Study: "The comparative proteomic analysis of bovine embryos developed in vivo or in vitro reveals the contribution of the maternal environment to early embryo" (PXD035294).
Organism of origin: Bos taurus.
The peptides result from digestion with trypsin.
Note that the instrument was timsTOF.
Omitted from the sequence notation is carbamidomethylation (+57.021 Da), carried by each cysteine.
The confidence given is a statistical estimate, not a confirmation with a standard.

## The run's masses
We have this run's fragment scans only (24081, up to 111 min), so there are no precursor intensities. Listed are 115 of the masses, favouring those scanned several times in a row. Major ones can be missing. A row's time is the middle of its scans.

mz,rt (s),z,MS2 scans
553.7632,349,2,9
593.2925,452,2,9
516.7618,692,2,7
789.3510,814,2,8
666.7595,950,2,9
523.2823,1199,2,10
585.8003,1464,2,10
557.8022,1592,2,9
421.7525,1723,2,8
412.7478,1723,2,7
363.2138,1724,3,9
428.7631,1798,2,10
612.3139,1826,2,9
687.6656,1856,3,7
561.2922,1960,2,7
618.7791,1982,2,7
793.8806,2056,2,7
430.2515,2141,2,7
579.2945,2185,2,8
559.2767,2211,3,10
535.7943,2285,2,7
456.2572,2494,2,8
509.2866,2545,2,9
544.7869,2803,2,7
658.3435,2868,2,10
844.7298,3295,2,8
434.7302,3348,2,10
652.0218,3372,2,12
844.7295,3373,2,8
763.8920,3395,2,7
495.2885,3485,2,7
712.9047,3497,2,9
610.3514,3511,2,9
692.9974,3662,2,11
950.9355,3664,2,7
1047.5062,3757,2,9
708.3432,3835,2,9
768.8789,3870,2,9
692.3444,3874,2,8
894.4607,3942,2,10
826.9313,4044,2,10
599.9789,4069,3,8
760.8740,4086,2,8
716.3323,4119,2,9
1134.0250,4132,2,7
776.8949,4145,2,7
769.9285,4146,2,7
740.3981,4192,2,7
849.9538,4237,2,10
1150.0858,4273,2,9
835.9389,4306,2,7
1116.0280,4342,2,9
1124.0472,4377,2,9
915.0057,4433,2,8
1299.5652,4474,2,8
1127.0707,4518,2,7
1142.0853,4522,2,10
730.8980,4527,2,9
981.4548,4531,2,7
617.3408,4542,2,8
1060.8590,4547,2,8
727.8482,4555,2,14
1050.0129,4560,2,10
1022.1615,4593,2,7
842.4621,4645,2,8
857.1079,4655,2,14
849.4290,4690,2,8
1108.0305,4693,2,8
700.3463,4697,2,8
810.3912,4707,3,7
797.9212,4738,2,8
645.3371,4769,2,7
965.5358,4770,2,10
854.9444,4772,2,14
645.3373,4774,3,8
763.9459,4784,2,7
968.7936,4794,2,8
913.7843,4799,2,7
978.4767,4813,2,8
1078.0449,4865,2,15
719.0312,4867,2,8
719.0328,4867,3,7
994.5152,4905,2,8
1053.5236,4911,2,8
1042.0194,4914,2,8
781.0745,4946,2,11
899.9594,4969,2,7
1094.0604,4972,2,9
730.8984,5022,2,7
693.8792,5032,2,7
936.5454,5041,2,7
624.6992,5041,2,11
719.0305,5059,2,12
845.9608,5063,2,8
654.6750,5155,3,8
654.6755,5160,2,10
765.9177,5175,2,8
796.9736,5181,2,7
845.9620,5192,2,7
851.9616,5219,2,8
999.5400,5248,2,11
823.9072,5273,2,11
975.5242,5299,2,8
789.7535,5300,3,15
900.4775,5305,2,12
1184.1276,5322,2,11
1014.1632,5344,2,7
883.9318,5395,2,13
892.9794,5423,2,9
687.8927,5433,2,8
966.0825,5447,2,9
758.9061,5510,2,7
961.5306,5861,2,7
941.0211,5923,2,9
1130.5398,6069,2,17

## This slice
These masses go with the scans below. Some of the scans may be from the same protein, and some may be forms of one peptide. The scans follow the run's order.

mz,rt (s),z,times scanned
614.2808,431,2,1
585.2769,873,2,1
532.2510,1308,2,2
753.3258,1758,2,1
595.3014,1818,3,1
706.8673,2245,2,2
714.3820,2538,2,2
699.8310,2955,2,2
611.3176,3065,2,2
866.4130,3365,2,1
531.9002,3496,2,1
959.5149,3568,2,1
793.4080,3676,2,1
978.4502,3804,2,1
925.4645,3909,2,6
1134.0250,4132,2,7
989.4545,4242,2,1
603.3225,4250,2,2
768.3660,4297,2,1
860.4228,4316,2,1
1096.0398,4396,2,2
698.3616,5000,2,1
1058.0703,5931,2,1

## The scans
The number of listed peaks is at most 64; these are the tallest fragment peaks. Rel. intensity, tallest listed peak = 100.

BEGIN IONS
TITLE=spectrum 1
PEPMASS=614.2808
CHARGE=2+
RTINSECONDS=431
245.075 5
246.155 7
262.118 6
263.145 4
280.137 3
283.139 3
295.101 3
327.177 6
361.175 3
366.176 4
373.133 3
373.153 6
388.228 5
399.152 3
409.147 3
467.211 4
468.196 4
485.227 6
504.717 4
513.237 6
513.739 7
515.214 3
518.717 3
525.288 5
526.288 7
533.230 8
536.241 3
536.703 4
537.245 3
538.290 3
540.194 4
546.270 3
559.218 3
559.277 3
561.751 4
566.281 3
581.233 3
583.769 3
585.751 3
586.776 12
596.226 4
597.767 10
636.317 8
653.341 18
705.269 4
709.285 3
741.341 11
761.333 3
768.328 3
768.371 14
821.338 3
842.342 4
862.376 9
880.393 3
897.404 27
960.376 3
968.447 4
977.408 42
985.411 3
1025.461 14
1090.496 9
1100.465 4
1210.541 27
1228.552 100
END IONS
Rank 1: HIDTVEGDEGR
Confidence: almost certain
Peak annotations:
361.175  y3
366.176  b3
515.214  y5-H2O
533.230  y5
537.245  y10-NH3++
566.281  b5
761.333  y7
862.376  y8
960.376  y9-NH3
977.408  y9
1090.496  y10

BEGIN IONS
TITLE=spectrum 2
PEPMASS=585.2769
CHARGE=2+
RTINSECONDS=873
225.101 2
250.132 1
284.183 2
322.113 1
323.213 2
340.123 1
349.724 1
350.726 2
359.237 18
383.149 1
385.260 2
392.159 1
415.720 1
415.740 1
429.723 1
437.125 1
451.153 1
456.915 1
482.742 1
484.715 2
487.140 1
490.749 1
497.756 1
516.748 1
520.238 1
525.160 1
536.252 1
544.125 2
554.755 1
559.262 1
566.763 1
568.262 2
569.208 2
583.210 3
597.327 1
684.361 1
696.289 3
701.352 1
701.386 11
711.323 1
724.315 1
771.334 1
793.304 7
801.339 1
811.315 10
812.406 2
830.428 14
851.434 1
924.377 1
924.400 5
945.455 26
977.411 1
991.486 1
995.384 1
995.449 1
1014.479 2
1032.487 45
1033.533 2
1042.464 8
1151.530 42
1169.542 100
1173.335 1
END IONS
Rank 1: HSDENLDLAR
Confidence: almost certain
Peak annotations:
322.113  b3-H2O
340.123  b3
359.237  y3
415.720  y7++
451.153  b4-H2O
516.748  y9++
583.210  b5
684.361  y6-NH3
696.289  b6
701.386  y6
793.304  b7-H2O
811.315  b7
830.428  y7
924.400  b8
945.455  y8
1014.479  y9-H2O
1032.487  y9
1169.542  precursor

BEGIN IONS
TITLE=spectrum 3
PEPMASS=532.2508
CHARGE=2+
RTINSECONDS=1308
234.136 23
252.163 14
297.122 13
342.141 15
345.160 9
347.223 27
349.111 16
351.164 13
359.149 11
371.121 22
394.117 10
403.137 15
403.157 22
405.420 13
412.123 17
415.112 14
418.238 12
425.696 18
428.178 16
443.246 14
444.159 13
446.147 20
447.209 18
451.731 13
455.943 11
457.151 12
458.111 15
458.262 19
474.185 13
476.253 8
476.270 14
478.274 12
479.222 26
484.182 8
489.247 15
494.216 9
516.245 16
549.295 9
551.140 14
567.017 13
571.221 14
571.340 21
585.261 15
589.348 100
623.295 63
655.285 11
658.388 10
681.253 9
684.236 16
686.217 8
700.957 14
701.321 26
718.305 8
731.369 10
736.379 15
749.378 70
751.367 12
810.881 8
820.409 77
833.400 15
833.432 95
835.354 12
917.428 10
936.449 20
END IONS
Rank 1: ENACLELSK
Confidence: almost certain
Peak annotations:
297.122  b3-H2O
347.223  y3
403.157  CLE internal
443.246  LELS internal
457.151  b4-H2O
458.262  y4-H2O
476.270  y4
516.245  CLEL internal
571.221  b5-NH3
571.340  y5-H2O
589.348  y5
731.369  y6-H2O
749.378  y6
820.409  y7
917.428  y8-NH3

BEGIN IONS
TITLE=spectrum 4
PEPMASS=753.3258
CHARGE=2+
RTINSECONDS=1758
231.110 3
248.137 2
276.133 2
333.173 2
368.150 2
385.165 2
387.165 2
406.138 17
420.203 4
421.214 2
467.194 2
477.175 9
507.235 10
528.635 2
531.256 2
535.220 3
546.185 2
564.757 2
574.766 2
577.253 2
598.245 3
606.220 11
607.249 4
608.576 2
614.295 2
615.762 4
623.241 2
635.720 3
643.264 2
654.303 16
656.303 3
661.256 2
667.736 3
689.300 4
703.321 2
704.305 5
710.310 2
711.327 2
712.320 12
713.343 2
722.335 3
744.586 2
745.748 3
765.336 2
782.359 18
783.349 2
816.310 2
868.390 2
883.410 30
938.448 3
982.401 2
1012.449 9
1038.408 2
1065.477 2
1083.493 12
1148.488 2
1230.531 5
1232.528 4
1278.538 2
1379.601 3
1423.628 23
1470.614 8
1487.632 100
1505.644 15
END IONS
Rank 1: QFM(+15.99)AETQFSSGEK
Confidence: almost certain
Peak annotations:
248.137  a2
276.133  b2
333.173  y3
406.138  b3-NH3
420.203  y4
477.175  b4-NH3
507.235  y5
606.220  b5-NH3
607.249  y11-NH3++
615.762  y11++
623.241  b5
654.303  y6
689.300  y12++
765.336  y7-NH3
782.359  y7
883.410  y8
982.401  b8-NH3
1012.449  y9
1065.477  y10-H2O
1083.493  y10
1230.531  y11
1505.644  precursor

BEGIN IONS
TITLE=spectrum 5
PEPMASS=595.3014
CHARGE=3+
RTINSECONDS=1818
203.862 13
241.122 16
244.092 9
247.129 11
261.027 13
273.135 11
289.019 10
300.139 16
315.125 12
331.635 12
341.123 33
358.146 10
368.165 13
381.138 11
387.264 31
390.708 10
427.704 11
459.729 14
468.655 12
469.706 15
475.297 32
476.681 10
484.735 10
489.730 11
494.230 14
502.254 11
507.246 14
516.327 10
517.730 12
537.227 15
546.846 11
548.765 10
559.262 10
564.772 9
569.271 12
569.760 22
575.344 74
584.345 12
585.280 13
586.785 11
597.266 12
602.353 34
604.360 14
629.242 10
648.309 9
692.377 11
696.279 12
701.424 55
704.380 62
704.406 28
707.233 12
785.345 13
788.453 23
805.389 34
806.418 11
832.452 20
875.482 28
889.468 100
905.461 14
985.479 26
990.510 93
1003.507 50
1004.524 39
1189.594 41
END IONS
Rank 1: no reliable match

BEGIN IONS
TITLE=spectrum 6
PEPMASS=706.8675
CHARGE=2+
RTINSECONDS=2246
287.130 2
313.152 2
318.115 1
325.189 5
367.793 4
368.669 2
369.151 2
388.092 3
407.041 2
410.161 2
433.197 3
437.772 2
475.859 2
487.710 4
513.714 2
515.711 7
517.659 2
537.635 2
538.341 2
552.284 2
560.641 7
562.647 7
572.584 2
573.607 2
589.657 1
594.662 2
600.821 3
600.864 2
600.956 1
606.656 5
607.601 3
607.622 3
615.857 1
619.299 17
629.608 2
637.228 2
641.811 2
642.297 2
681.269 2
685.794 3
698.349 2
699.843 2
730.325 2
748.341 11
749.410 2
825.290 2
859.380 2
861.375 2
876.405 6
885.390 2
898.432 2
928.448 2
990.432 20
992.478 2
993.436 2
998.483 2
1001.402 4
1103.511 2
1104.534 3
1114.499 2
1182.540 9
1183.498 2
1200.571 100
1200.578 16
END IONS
Rank 1: LVPLNQESVEER
Confidence: almost certain
Peak annotations:
287.130  y2-NH3
433.197  y3
619.299  y5
641.811  y11-NH3++
698.349  precursor-NH3++
730.325  y6-H2O
748.341  y6
859.380  y7-NH3
876.405  y7
990.432  y8
1103.511  y9
1200.578  y10

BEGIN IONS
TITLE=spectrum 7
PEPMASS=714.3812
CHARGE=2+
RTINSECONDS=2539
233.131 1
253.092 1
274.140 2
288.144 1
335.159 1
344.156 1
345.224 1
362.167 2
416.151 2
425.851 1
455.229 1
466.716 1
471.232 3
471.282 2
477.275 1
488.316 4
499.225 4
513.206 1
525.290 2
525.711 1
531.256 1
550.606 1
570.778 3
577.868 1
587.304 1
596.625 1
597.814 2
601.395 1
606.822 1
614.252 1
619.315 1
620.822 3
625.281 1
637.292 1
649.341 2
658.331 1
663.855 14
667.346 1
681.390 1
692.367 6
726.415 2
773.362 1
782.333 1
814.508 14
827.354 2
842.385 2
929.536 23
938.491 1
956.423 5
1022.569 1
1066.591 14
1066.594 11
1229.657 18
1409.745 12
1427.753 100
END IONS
Rank 1: TPYHDVNIVTIR
Confidence: almost certain
Peak annotations:
344.156  b3-H2O
362.167  b3
416.151  YHD internal
471.232  a4
471.282  y4-NH3
488.316  y4
499.225  b4
513.206  PYHD internal
525.290  y9-NH3++
570.778  b10++
601.395  y5
606.822  y10-NH3++
614.252  b5
663.855  y11++
814.508  y7
827.354  b7
929.536  y8
1066.594  y9
1229.657  y10
1427.753  precursor

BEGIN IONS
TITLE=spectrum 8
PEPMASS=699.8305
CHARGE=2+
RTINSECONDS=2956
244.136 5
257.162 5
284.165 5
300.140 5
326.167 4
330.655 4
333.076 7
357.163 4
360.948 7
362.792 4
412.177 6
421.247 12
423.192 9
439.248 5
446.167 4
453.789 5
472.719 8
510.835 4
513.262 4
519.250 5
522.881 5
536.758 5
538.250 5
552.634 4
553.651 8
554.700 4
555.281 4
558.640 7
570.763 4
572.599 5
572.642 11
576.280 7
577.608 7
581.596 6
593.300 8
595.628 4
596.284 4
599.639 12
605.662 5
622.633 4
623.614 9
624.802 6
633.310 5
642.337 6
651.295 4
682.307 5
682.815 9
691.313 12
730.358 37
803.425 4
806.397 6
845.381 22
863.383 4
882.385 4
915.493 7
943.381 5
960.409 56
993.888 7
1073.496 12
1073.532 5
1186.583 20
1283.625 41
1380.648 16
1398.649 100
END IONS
Rank 1: DPLLDDHGDFVR
Confidence: almost certain
Peak annotations:
257.162  y2-NH3
326.167  b3
357.163  y6-NH3++
421.247  b4-H2O
423.192  y7++
439.248  b4
519.250  y4-NH3
576.280  y5-NH3
593.300  y5
633.310  y11-H2O++
651.295  b6-H2O
691.313  precursor-NH3++
730.358  y6
845.381  y7
863.383  b8
943.381  y8-NH3
960.409  y8
1073.496  y9
1186.583  y10
1283.625  y11
1398.649  precursor

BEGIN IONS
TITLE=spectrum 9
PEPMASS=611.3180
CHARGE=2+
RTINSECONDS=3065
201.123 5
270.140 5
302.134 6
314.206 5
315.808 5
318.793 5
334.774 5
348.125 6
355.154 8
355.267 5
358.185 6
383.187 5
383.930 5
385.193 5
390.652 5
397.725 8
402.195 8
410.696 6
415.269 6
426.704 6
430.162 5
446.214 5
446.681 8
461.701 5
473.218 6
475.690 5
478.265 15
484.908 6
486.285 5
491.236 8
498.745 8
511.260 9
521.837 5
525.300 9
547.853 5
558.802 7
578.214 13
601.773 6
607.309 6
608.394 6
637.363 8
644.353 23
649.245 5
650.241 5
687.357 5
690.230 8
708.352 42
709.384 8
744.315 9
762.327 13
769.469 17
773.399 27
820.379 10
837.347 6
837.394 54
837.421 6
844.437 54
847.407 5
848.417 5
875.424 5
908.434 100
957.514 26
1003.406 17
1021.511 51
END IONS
Rank 1: SILAETEAM(+15.99)LK
Confidence: almost certain
Peak annotations:
201.123  b2
302.134  AET internal
314.206  b3
410.696  y7-NH3++
446.214  y8-NH3++
478.265  y4
511.260  y9++
558.802  y10-H2O++
607.309  y5
644.353  y6-CH4SO
708.352  y6
773.399  y7-CH4SO
820.379  y7-NH3
837.394  y7
844.437  y8-CH4SO
908.434  y8
957.514  y9-CH4SO
1021.511  y9

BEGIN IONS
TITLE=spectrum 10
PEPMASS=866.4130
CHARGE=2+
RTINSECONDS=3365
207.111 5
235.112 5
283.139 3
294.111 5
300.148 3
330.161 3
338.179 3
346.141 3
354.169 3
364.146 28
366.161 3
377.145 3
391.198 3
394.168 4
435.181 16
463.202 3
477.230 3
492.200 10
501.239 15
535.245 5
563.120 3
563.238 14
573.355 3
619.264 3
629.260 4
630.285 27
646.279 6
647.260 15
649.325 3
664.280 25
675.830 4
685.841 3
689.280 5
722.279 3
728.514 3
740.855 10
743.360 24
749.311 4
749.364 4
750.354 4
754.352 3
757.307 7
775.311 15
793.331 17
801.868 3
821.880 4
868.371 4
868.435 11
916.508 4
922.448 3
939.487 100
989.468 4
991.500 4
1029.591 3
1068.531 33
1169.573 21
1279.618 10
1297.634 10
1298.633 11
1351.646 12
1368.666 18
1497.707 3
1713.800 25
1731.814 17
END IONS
Rank 1: AYEAQTEPVLEYYR
Confidence: almost certain
Peak annotations:
207.111  a2
338.179  y2
346.141  b3-H2O
364.146  b3
435.181  b4
501.239  y3
535.245  a5
563.238  b5
630.285  y4
646.279  b6-H2O
647.260  b6-NH3
649.325  y10++
664.280  b6
675.830  y11-H2O++
740.855  y12-NH3++
743.360  y5
749.364  y12++
775.311  b7-H2O
793.331  b7
821.880  y13-H2O++
922.448  y7-NH3
939.487  y7
989.468  b9
1068.531  y8
1169.573  y9
1279.618  y10-H2O
1297.634  y10
1298.633  y10 M+1
1351.646  y11-NH3
1368.666  y11
1497.707  y12
1731.814  precursor

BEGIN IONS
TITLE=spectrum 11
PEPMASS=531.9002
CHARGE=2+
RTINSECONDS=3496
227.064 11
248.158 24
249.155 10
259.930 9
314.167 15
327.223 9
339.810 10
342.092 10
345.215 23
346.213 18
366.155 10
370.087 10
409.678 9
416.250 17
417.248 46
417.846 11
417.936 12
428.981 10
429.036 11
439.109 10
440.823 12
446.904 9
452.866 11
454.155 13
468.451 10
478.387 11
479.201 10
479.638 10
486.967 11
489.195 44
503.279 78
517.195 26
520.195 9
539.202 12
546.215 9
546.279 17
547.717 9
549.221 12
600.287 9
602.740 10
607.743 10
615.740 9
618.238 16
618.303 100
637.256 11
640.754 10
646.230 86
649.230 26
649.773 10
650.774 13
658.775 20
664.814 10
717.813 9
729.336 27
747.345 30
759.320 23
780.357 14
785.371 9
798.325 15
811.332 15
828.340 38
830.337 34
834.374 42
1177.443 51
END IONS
Rank 1: unassigned

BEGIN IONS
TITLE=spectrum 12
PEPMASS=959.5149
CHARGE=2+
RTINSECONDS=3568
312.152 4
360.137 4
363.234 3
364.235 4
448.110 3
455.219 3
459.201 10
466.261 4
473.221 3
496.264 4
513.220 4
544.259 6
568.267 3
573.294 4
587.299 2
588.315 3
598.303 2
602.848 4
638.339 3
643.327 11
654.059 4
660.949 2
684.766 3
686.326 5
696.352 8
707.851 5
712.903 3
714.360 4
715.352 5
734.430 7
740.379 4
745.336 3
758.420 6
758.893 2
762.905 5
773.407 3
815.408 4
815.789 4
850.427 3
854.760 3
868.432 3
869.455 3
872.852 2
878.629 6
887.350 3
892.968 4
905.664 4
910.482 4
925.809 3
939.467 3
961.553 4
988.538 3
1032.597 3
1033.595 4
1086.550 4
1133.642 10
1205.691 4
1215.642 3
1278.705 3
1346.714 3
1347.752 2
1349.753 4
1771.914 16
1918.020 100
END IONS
Rank 1: VTEELAAATAQVSHLHLK
Confidence: highly likely
Peak annotations:
312.152  b3-H2O
360.137  TEE internal
364.235  LHL internal
459.201  b4
473.221  TEEL internal
602.848  y11++
643.327  b6
696.352  b7-H2O
714.360  b7
734.430  y6
868.432  b9-H2O
939.467  b10-H2O
961.553  y8
1032.597  y9
1133.642  y10
1771.914  b17
1918.020  precursor

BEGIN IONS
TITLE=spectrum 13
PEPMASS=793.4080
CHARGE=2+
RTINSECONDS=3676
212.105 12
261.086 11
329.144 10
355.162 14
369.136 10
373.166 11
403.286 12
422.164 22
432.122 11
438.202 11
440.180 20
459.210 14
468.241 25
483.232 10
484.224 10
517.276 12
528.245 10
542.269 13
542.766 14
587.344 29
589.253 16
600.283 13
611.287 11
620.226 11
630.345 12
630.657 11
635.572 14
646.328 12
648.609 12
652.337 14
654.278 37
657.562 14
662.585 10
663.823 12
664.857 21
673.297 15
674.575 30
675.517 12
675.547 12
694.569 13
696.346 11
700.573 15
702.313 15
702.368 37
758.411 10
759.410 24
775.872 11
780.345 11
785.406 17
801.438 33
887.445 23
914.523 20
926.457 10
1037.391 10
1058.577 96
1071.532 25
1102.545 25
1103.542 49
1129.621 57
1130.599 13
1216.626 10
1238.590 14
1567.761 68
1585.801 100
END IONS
Rank 1: EGAAQAGSLVDGELLR
Confidence: almost certain
Peak annotations:
329.144  b4
440.180  b5-NH3
528.245  b6
587.344  y5
654.278  b8-H2O
664.857  y13++
702.368  y6
801.438  y7
914.523  y8
1058.577  y10
1129.621  y11
1585.801  precursor

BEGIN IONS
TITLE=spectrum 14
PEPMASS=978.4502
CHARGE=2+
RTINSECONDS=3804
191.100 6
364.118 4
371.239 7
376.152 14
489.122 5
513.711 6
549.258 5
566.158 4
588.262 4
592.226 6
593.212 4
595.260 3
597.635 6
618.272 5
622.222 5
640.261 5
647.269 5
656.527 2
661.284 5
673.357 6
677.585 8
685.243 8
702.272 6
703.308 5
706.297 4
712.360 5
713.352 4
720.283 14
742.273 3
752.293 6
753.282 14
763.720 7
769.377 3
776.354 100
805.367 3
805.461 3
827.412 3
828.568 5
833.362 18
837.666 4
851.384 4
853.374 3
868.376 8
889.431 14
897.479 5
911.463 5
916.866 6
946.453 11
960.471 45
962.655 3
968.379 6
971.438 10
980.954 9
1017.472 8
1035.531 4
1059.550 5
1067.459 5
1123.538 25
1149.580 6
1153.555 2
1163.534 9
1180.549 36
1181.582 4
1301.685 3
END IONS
Rank 1: VEM(+15.99)ESQIYAIPEDIM(+15.99)R
Confidence: highly likely
Peak annotations:
371.239  y3-CH4SO
376.152  b3
592.226  b5
661.284  y5-H2O
702.272  b6-H2O
712.360  y6-CH4SO
720.283  b6
776.354  y6
805.367  a7
833.362  b7
889.431  y7
946.453  precursor-CH4SO++
960.471  y8
1067.459  b9
1123.538  y9
1163.534  b10-NH3
1180.549  b10

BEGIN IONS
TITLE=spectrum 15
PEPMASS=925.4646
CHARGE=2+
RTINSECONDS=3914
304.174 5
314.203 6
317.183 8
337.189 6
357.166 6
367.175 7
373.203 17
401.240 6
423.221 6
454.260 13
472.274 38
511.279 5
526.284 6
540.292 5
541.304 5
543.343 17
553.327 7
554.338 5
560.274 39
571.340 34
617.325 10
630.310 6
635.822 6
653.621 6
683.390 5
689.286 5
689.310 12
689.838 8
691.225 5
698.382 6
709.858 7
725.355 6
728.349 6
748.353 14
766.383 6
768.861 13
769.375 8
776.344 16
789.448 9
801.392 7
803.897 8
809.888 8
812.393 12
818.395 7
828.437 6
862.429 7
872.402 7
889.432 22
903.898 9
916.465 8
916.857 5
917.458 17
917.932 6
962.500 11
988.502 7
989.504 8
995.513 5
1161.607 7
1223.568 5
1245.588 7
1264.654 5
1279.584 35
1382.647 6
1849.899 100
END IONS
Rank 1: TLVSAVGSM(+15.99)VLSEGEAQR
Confidence: almost certain
Peak annotations:
314.203  b3
401.240  b4
454.260  b5-H2O
472.274  b5
543.343  a6
553.327  b6-H2O
560.274  y5
571.340  b6
689.310  y6
689.838  y13++
725.355  y14++
768.861  y15++
776.344  y7
809.888  y16-NH3++
818.395  y16++
862.429  b9
872.402  y8-NH3
889.432  y8
916.465  precursor-H2O++
988.502  y9
989.504  y9 M+1
1161.607  b12
1279.584  y12

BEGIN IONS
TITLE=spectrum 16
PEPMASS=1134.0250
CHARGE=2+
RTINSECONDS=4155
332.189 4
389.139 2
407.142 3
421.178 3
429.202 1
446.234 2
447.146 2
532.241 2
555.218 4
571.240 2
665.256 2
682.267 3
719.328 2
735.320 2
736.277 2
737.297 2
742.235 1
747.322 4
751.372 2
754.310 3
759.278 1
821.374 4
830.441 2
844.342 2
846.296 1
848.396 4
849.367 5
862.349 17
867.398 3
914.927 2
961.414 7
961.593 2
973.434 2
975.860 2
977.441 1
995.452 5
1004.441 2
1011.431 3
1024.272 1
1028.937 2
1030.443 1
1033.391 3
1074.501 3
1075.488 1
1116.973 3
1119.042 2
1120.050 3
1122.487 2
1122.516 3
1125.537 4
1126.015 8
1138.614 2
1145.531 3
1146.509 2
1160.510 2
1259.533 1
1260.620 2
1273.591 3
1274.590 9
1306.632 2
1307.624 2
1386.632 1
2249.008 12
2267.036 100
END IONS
Rank 1: QFYDQALQQAIVDDDANNAK
Confidence: highly likely
Peak annotations:
332.189  y3
421.178  b3-H2O
429.202  y4-NH3
446.234  y4
665.256  b5-NH3
682.267  b5
736.277  b6-NH3
747.322  y7
844.342  y8-H2O
848.396  b7-H2O
849.367  b7-NH3
862.349  y8
914.927  y17++
961.414  y9
977.441  b8-NH3
1074.501  y10
1122.516  b9
1145.531  y11
1273.591  y12
1306.632  b11
1307.624  b11 M+1
2267.036  precursor

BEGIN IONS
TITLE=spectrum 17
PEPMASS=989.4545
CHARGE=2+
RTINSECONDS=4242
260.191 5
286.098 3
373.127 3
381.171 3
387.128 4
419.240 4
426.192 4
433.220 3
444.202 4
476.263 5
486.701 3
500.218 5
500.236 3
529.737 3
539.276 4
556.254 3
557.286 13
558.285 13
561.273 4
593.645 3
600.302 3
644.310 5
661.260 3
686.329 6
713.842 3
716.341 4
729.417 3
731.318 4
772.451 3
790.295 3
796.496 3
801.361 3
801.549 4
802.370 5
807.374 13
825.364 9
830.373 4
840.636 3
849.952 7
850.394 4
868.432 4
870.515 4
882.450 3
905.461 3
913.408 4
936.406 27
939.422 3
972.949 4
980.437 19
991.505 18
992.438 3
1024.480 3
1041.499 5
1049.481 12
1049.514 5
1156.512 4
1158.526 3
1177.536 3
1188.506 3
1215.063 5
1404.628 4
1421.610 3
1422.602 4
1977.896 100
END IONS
Rank 1: ESLNLEDQIESDESELK
Confidence: almost certain
Peak annotations:
260.191  y2
426.192  b4-H2O
444.202  b4
476.263  y4
539.276  b5-H2O
557.286  b5
686.329  b6
801.361  b7
807.374  y7
936.406  y8
980.437  precursor-H2O++
1024.480  b9-H2O
1049.514  y9
1177.536  y10
1421.610  y12
1422.602  y12 M+1
1977.896  precursor

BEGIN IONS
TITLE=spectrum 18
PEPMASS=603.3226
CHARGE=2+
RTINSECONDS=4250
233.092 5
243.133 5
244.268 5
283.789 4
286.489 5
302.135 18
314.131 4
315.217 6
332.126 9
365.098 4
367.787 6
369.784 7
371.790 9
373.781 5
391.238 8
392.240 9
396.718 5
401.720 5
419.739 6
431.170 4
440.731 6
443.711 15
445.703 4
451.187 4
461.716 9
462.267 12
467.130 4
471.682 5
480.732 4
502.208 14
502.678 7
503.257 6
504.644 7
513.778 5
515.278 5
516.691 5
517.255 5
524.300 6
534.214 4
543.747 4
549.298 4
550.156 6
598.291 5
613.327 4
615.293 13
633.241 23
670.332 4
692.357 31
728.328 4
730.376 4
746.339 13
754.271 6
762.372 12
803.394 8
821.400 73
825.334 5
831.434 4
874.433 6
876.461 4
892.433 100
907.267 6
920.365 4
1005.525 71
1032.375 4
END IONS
Compared with scan 9, the neutral mass is about 15.99 Da lighter. Shifted by that mass: that scan's y4 to 462.267, y6 to 692.357, y7 to 821.400, y8 to 892.433, y9 to 1005.525.
Rank 1: SILAETEAMLK
Confidence: almost certain
Peak annotations:
332.126  EAM internal
391.238  y3
431.170  AETE internal
462.267  y4
503.257  y9++
692.357  y6
803.394  y7-H2O
821.400  y7
874.433  y8-H2O
892.433  y8
1005.525  y9

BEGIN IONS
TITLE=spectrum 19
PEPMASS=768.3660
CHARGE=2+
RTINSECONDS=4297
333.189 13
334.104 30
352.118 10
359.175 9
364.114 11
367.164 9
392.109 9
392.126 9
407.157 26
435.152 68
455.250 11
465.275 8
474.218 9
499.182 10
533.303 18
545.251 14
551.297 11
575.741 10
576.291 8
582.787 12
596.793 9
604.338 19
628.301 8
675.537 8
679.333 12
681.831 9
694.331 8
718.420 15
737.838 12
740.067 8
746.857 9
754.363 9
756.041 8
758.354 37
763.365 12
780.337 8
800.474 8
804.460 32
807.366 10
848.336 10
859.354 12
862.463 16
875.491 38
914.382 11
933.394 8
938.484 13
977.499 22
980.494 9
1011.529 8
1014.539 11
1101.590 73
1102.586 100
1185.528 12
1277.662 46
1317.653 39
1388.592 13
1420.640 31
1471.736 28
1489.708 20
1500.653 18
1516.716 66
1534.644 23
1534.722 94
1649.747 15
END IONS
Rank 1: AM(+15.99)DTPEASIASLWK
Confidence: almost certain
Peak annotations:
333.189  y2
334.104  b3
364.114  M(+15.99)DT internal
407.157  a4
435.152  b4
533.303  y4
551.297  y10++
604.338  y5
804.460  y7
875.491  y8
914.382  b9-H2O
1101.590  y10
1185.528  b12-H2O
1317.653  y12

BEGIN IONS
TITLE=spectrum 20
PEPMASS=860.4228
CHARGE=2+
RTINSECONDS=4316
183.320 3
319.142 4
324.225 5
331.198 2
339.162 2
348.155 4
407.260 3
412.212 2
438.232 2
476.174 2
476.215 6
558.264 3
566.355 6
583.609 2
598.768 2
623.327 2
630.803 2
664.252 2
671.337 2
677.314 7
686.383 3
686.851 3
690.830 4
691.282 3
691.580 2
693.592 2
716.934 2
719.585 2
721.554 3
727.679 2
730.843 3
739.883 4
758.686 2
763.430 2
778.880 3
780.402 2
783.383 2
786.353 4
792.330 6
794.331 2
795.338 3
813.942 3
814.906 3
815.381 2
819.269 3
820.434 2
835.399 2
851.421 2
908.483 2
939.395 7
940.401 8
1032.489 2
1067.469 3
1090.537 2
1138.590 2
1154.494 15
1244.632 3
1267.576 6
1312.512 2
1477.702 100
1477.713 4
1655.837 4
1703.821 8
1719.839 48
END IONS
Rank 1: LEPLLSQFTEEEER
Confidence: almost certain
Peak annotations:
566.355  b5
690.830  y11++
691.282  y5
730.843  y12-NH3++
763.430  b7-H2O
792.330  y6
851.421  precursor-H2O++
939.395  y7
940.401  y7 M+1
1067.469  y8
1154.494  y9
1267.576  y10
1477.713  y12
1719.839  precursor

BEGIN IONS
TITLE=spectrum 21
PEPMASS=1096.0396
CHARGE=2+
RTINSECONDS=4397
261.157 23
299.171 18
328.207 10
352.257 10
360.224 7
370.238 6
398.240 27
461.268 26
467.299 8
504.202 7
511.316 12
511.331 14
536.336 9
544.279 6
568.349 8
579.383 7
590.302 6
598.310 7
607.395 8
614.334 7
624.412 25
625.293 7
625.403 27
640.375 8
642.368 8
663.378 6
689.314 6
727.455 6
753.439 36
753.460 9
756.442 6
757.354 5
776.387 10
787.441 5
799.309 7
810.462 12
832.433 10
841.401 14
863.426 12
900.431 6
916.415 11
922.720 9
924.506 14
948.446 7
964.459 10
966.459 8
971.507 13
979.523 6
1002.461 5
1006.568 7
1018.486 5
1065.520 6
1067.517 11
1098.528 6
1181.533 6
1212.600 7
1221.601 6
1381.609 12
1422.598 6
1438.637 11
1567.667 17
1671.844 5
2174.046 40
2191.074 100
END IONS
Rank 1: AINVLLEGNSDTTSWETVGGK
Confidence: almost certain
Peak annotations:
261.157  y3
299.171  b3
360.224  y4
398.240  b4
461.268  y5
511.331  b5
624.412  b6
625.293  y12-H2O++
753.460  b7
776.387  y7
810.462  b8
863.426  y8
924.506  b9
964.459  y9
1065.520  y10
1381.609  y13
1438.637  y14
1567.667  y15
2191.074  precursor

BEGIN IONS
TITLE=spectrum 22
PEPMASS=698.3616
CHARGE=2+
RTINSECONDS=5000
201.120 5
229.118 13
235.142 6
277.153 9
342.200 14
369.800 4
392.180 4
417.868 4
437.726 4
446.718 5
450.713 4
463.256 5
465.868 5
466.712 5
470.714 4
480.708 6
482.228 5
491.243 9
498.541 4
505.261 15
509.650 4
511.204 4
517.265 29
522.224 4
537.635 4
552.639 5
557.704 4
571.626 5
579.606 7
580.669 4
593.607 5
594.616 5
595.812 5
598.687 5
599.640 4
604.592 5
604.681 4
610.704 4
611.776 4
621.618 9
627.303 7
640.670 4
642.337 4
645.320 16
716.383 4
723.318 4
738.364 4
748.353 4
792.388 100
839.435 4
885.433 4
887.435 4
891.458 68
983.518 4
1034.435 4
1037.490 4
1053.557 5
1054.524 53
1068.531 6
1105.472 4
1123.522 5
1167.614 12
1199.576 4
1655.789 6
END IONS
Rank 1: DILYVFQGIDGR
Confidence: almost certain
Peak annotations:
201.120  a2
229.118  b2
277.153  LY internal
342.200  b3
437.726  y8-NH3++
505.261  b4
517.265  y5
645.320  y6
792.388  y7
891.458  y8
1037.490  y9-NH3
1054.524  y9
1167.614  y10

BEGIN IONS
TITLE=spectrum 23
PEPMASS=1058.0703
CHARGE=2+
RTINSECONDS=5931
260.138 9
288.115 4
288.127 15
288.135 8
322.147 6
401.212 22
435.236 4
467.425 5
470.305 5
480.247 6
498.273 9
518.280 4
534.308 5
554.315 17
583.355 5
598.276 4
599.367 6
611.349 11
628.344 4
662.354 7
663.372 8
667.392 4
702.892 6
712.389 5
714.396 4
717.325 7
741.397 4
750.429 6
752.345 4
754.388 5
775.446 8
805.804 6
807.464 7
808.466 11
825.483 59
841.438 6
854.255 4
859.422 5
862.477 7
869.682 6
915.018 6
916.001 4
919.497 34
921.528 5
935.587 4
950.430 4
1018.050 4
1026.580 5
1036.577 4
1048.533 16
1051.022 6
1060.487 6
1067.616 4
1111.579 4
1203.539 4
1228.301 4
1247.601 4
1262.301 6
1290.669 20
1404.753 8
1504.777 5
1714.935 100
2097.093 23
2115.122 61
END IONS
Rank 1: TWLPITIEIEGSLQVLM(+15.99)R
Confidence: almost certain
Peak annotations:
260.138  a2
288.135  b2
322.147  y2
401.212  b3
435.236  y3
470.305  y4-CH4SO
498.273  b4
534.308  y4
554.315  PITIE internal
583.355  a5
611.349  b5
662.354  y5
712.389  b6
775.446  y6
807.464  b7-H2O
825.483  b7
862.477  y7
919.497  y8
1048.533  y9
1067.616  b9
1290.669  y11
1504.777  y13
1714.935  y15

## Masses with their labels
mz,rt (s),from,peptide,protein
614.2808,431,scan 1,HIDTVEGDEGR,HK2
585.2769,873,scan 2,HSDENLDLAR,LONP1
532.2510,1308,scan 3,ENACLELSK,RRBP1
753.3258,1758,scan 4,QFM(+15.99)AETQFSSGEK,CAPRIN1
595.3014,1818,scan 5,unknown,-
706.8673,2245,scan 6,LVPLNQESVEER,NUP93
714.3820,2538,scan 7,TPYHDVNIVTIR,IDH3A
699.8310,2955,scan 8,DPLLDDHGDFVR,MYO6
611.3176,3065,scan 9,SILAETEAM(+15.99)LK,RRBP1
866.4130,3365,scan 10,AYEAQTEPVLEYYR,AK3
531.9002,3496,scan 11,unknown,-
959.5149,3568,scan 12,VTEELAAATAQVSHLHLK,FKBP15
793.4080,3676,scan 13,EGAAQAGSLVDGELLR,GRIPAP1
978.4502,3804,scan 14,VEM(+15.99)ESQIYAIPEDIM(+15.99)R,HK2
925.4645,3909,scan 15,TLVSAVGSM(+15.99)VLSEGEAQR,RRBP1
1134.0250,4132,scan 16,QFYDQALQQAIVDDDANNAK,CD81
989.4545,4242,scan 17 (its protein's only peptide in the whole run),ESLNLEDQIESDESELK,NUF2 (rests on one peptide)
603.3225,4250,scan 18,SILAETEAMLK,RRBP1
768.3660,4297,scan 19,AM(+15.99)DTPEASIASLWK,Envelope protein syncytin-rum1 (A0ABI0P474)
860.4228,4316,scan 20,LEPLLSQFTEEEER,PRODH
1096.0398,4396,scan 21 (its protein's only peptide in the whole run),AINVLLEGNSDTTSWETVGGK,UBAP2 (rests on one peptide)
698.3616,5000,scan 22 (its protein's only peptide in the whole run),DILYVFQGIDGR,TUBGCP3 (rests on one peptide)
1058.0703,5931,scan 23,TWLPITIEIEGSLQVLM(+15.99)R,TCL1A

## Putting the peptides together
- Scans 1 and 14: 2 peptides of Hexokinase-2 (HK2, A0A3Q1LZ02). These scans cover residues 105-120 and 244-254 of its 917 residues.
- Scans 3, 9, 15 and 18: 3 peptides of Ribosome binding protein 1 (RRBP1, F1MDC1). These scans cover residues 804-821, 1240-1248 and 1282-1292 of its 1551 residues.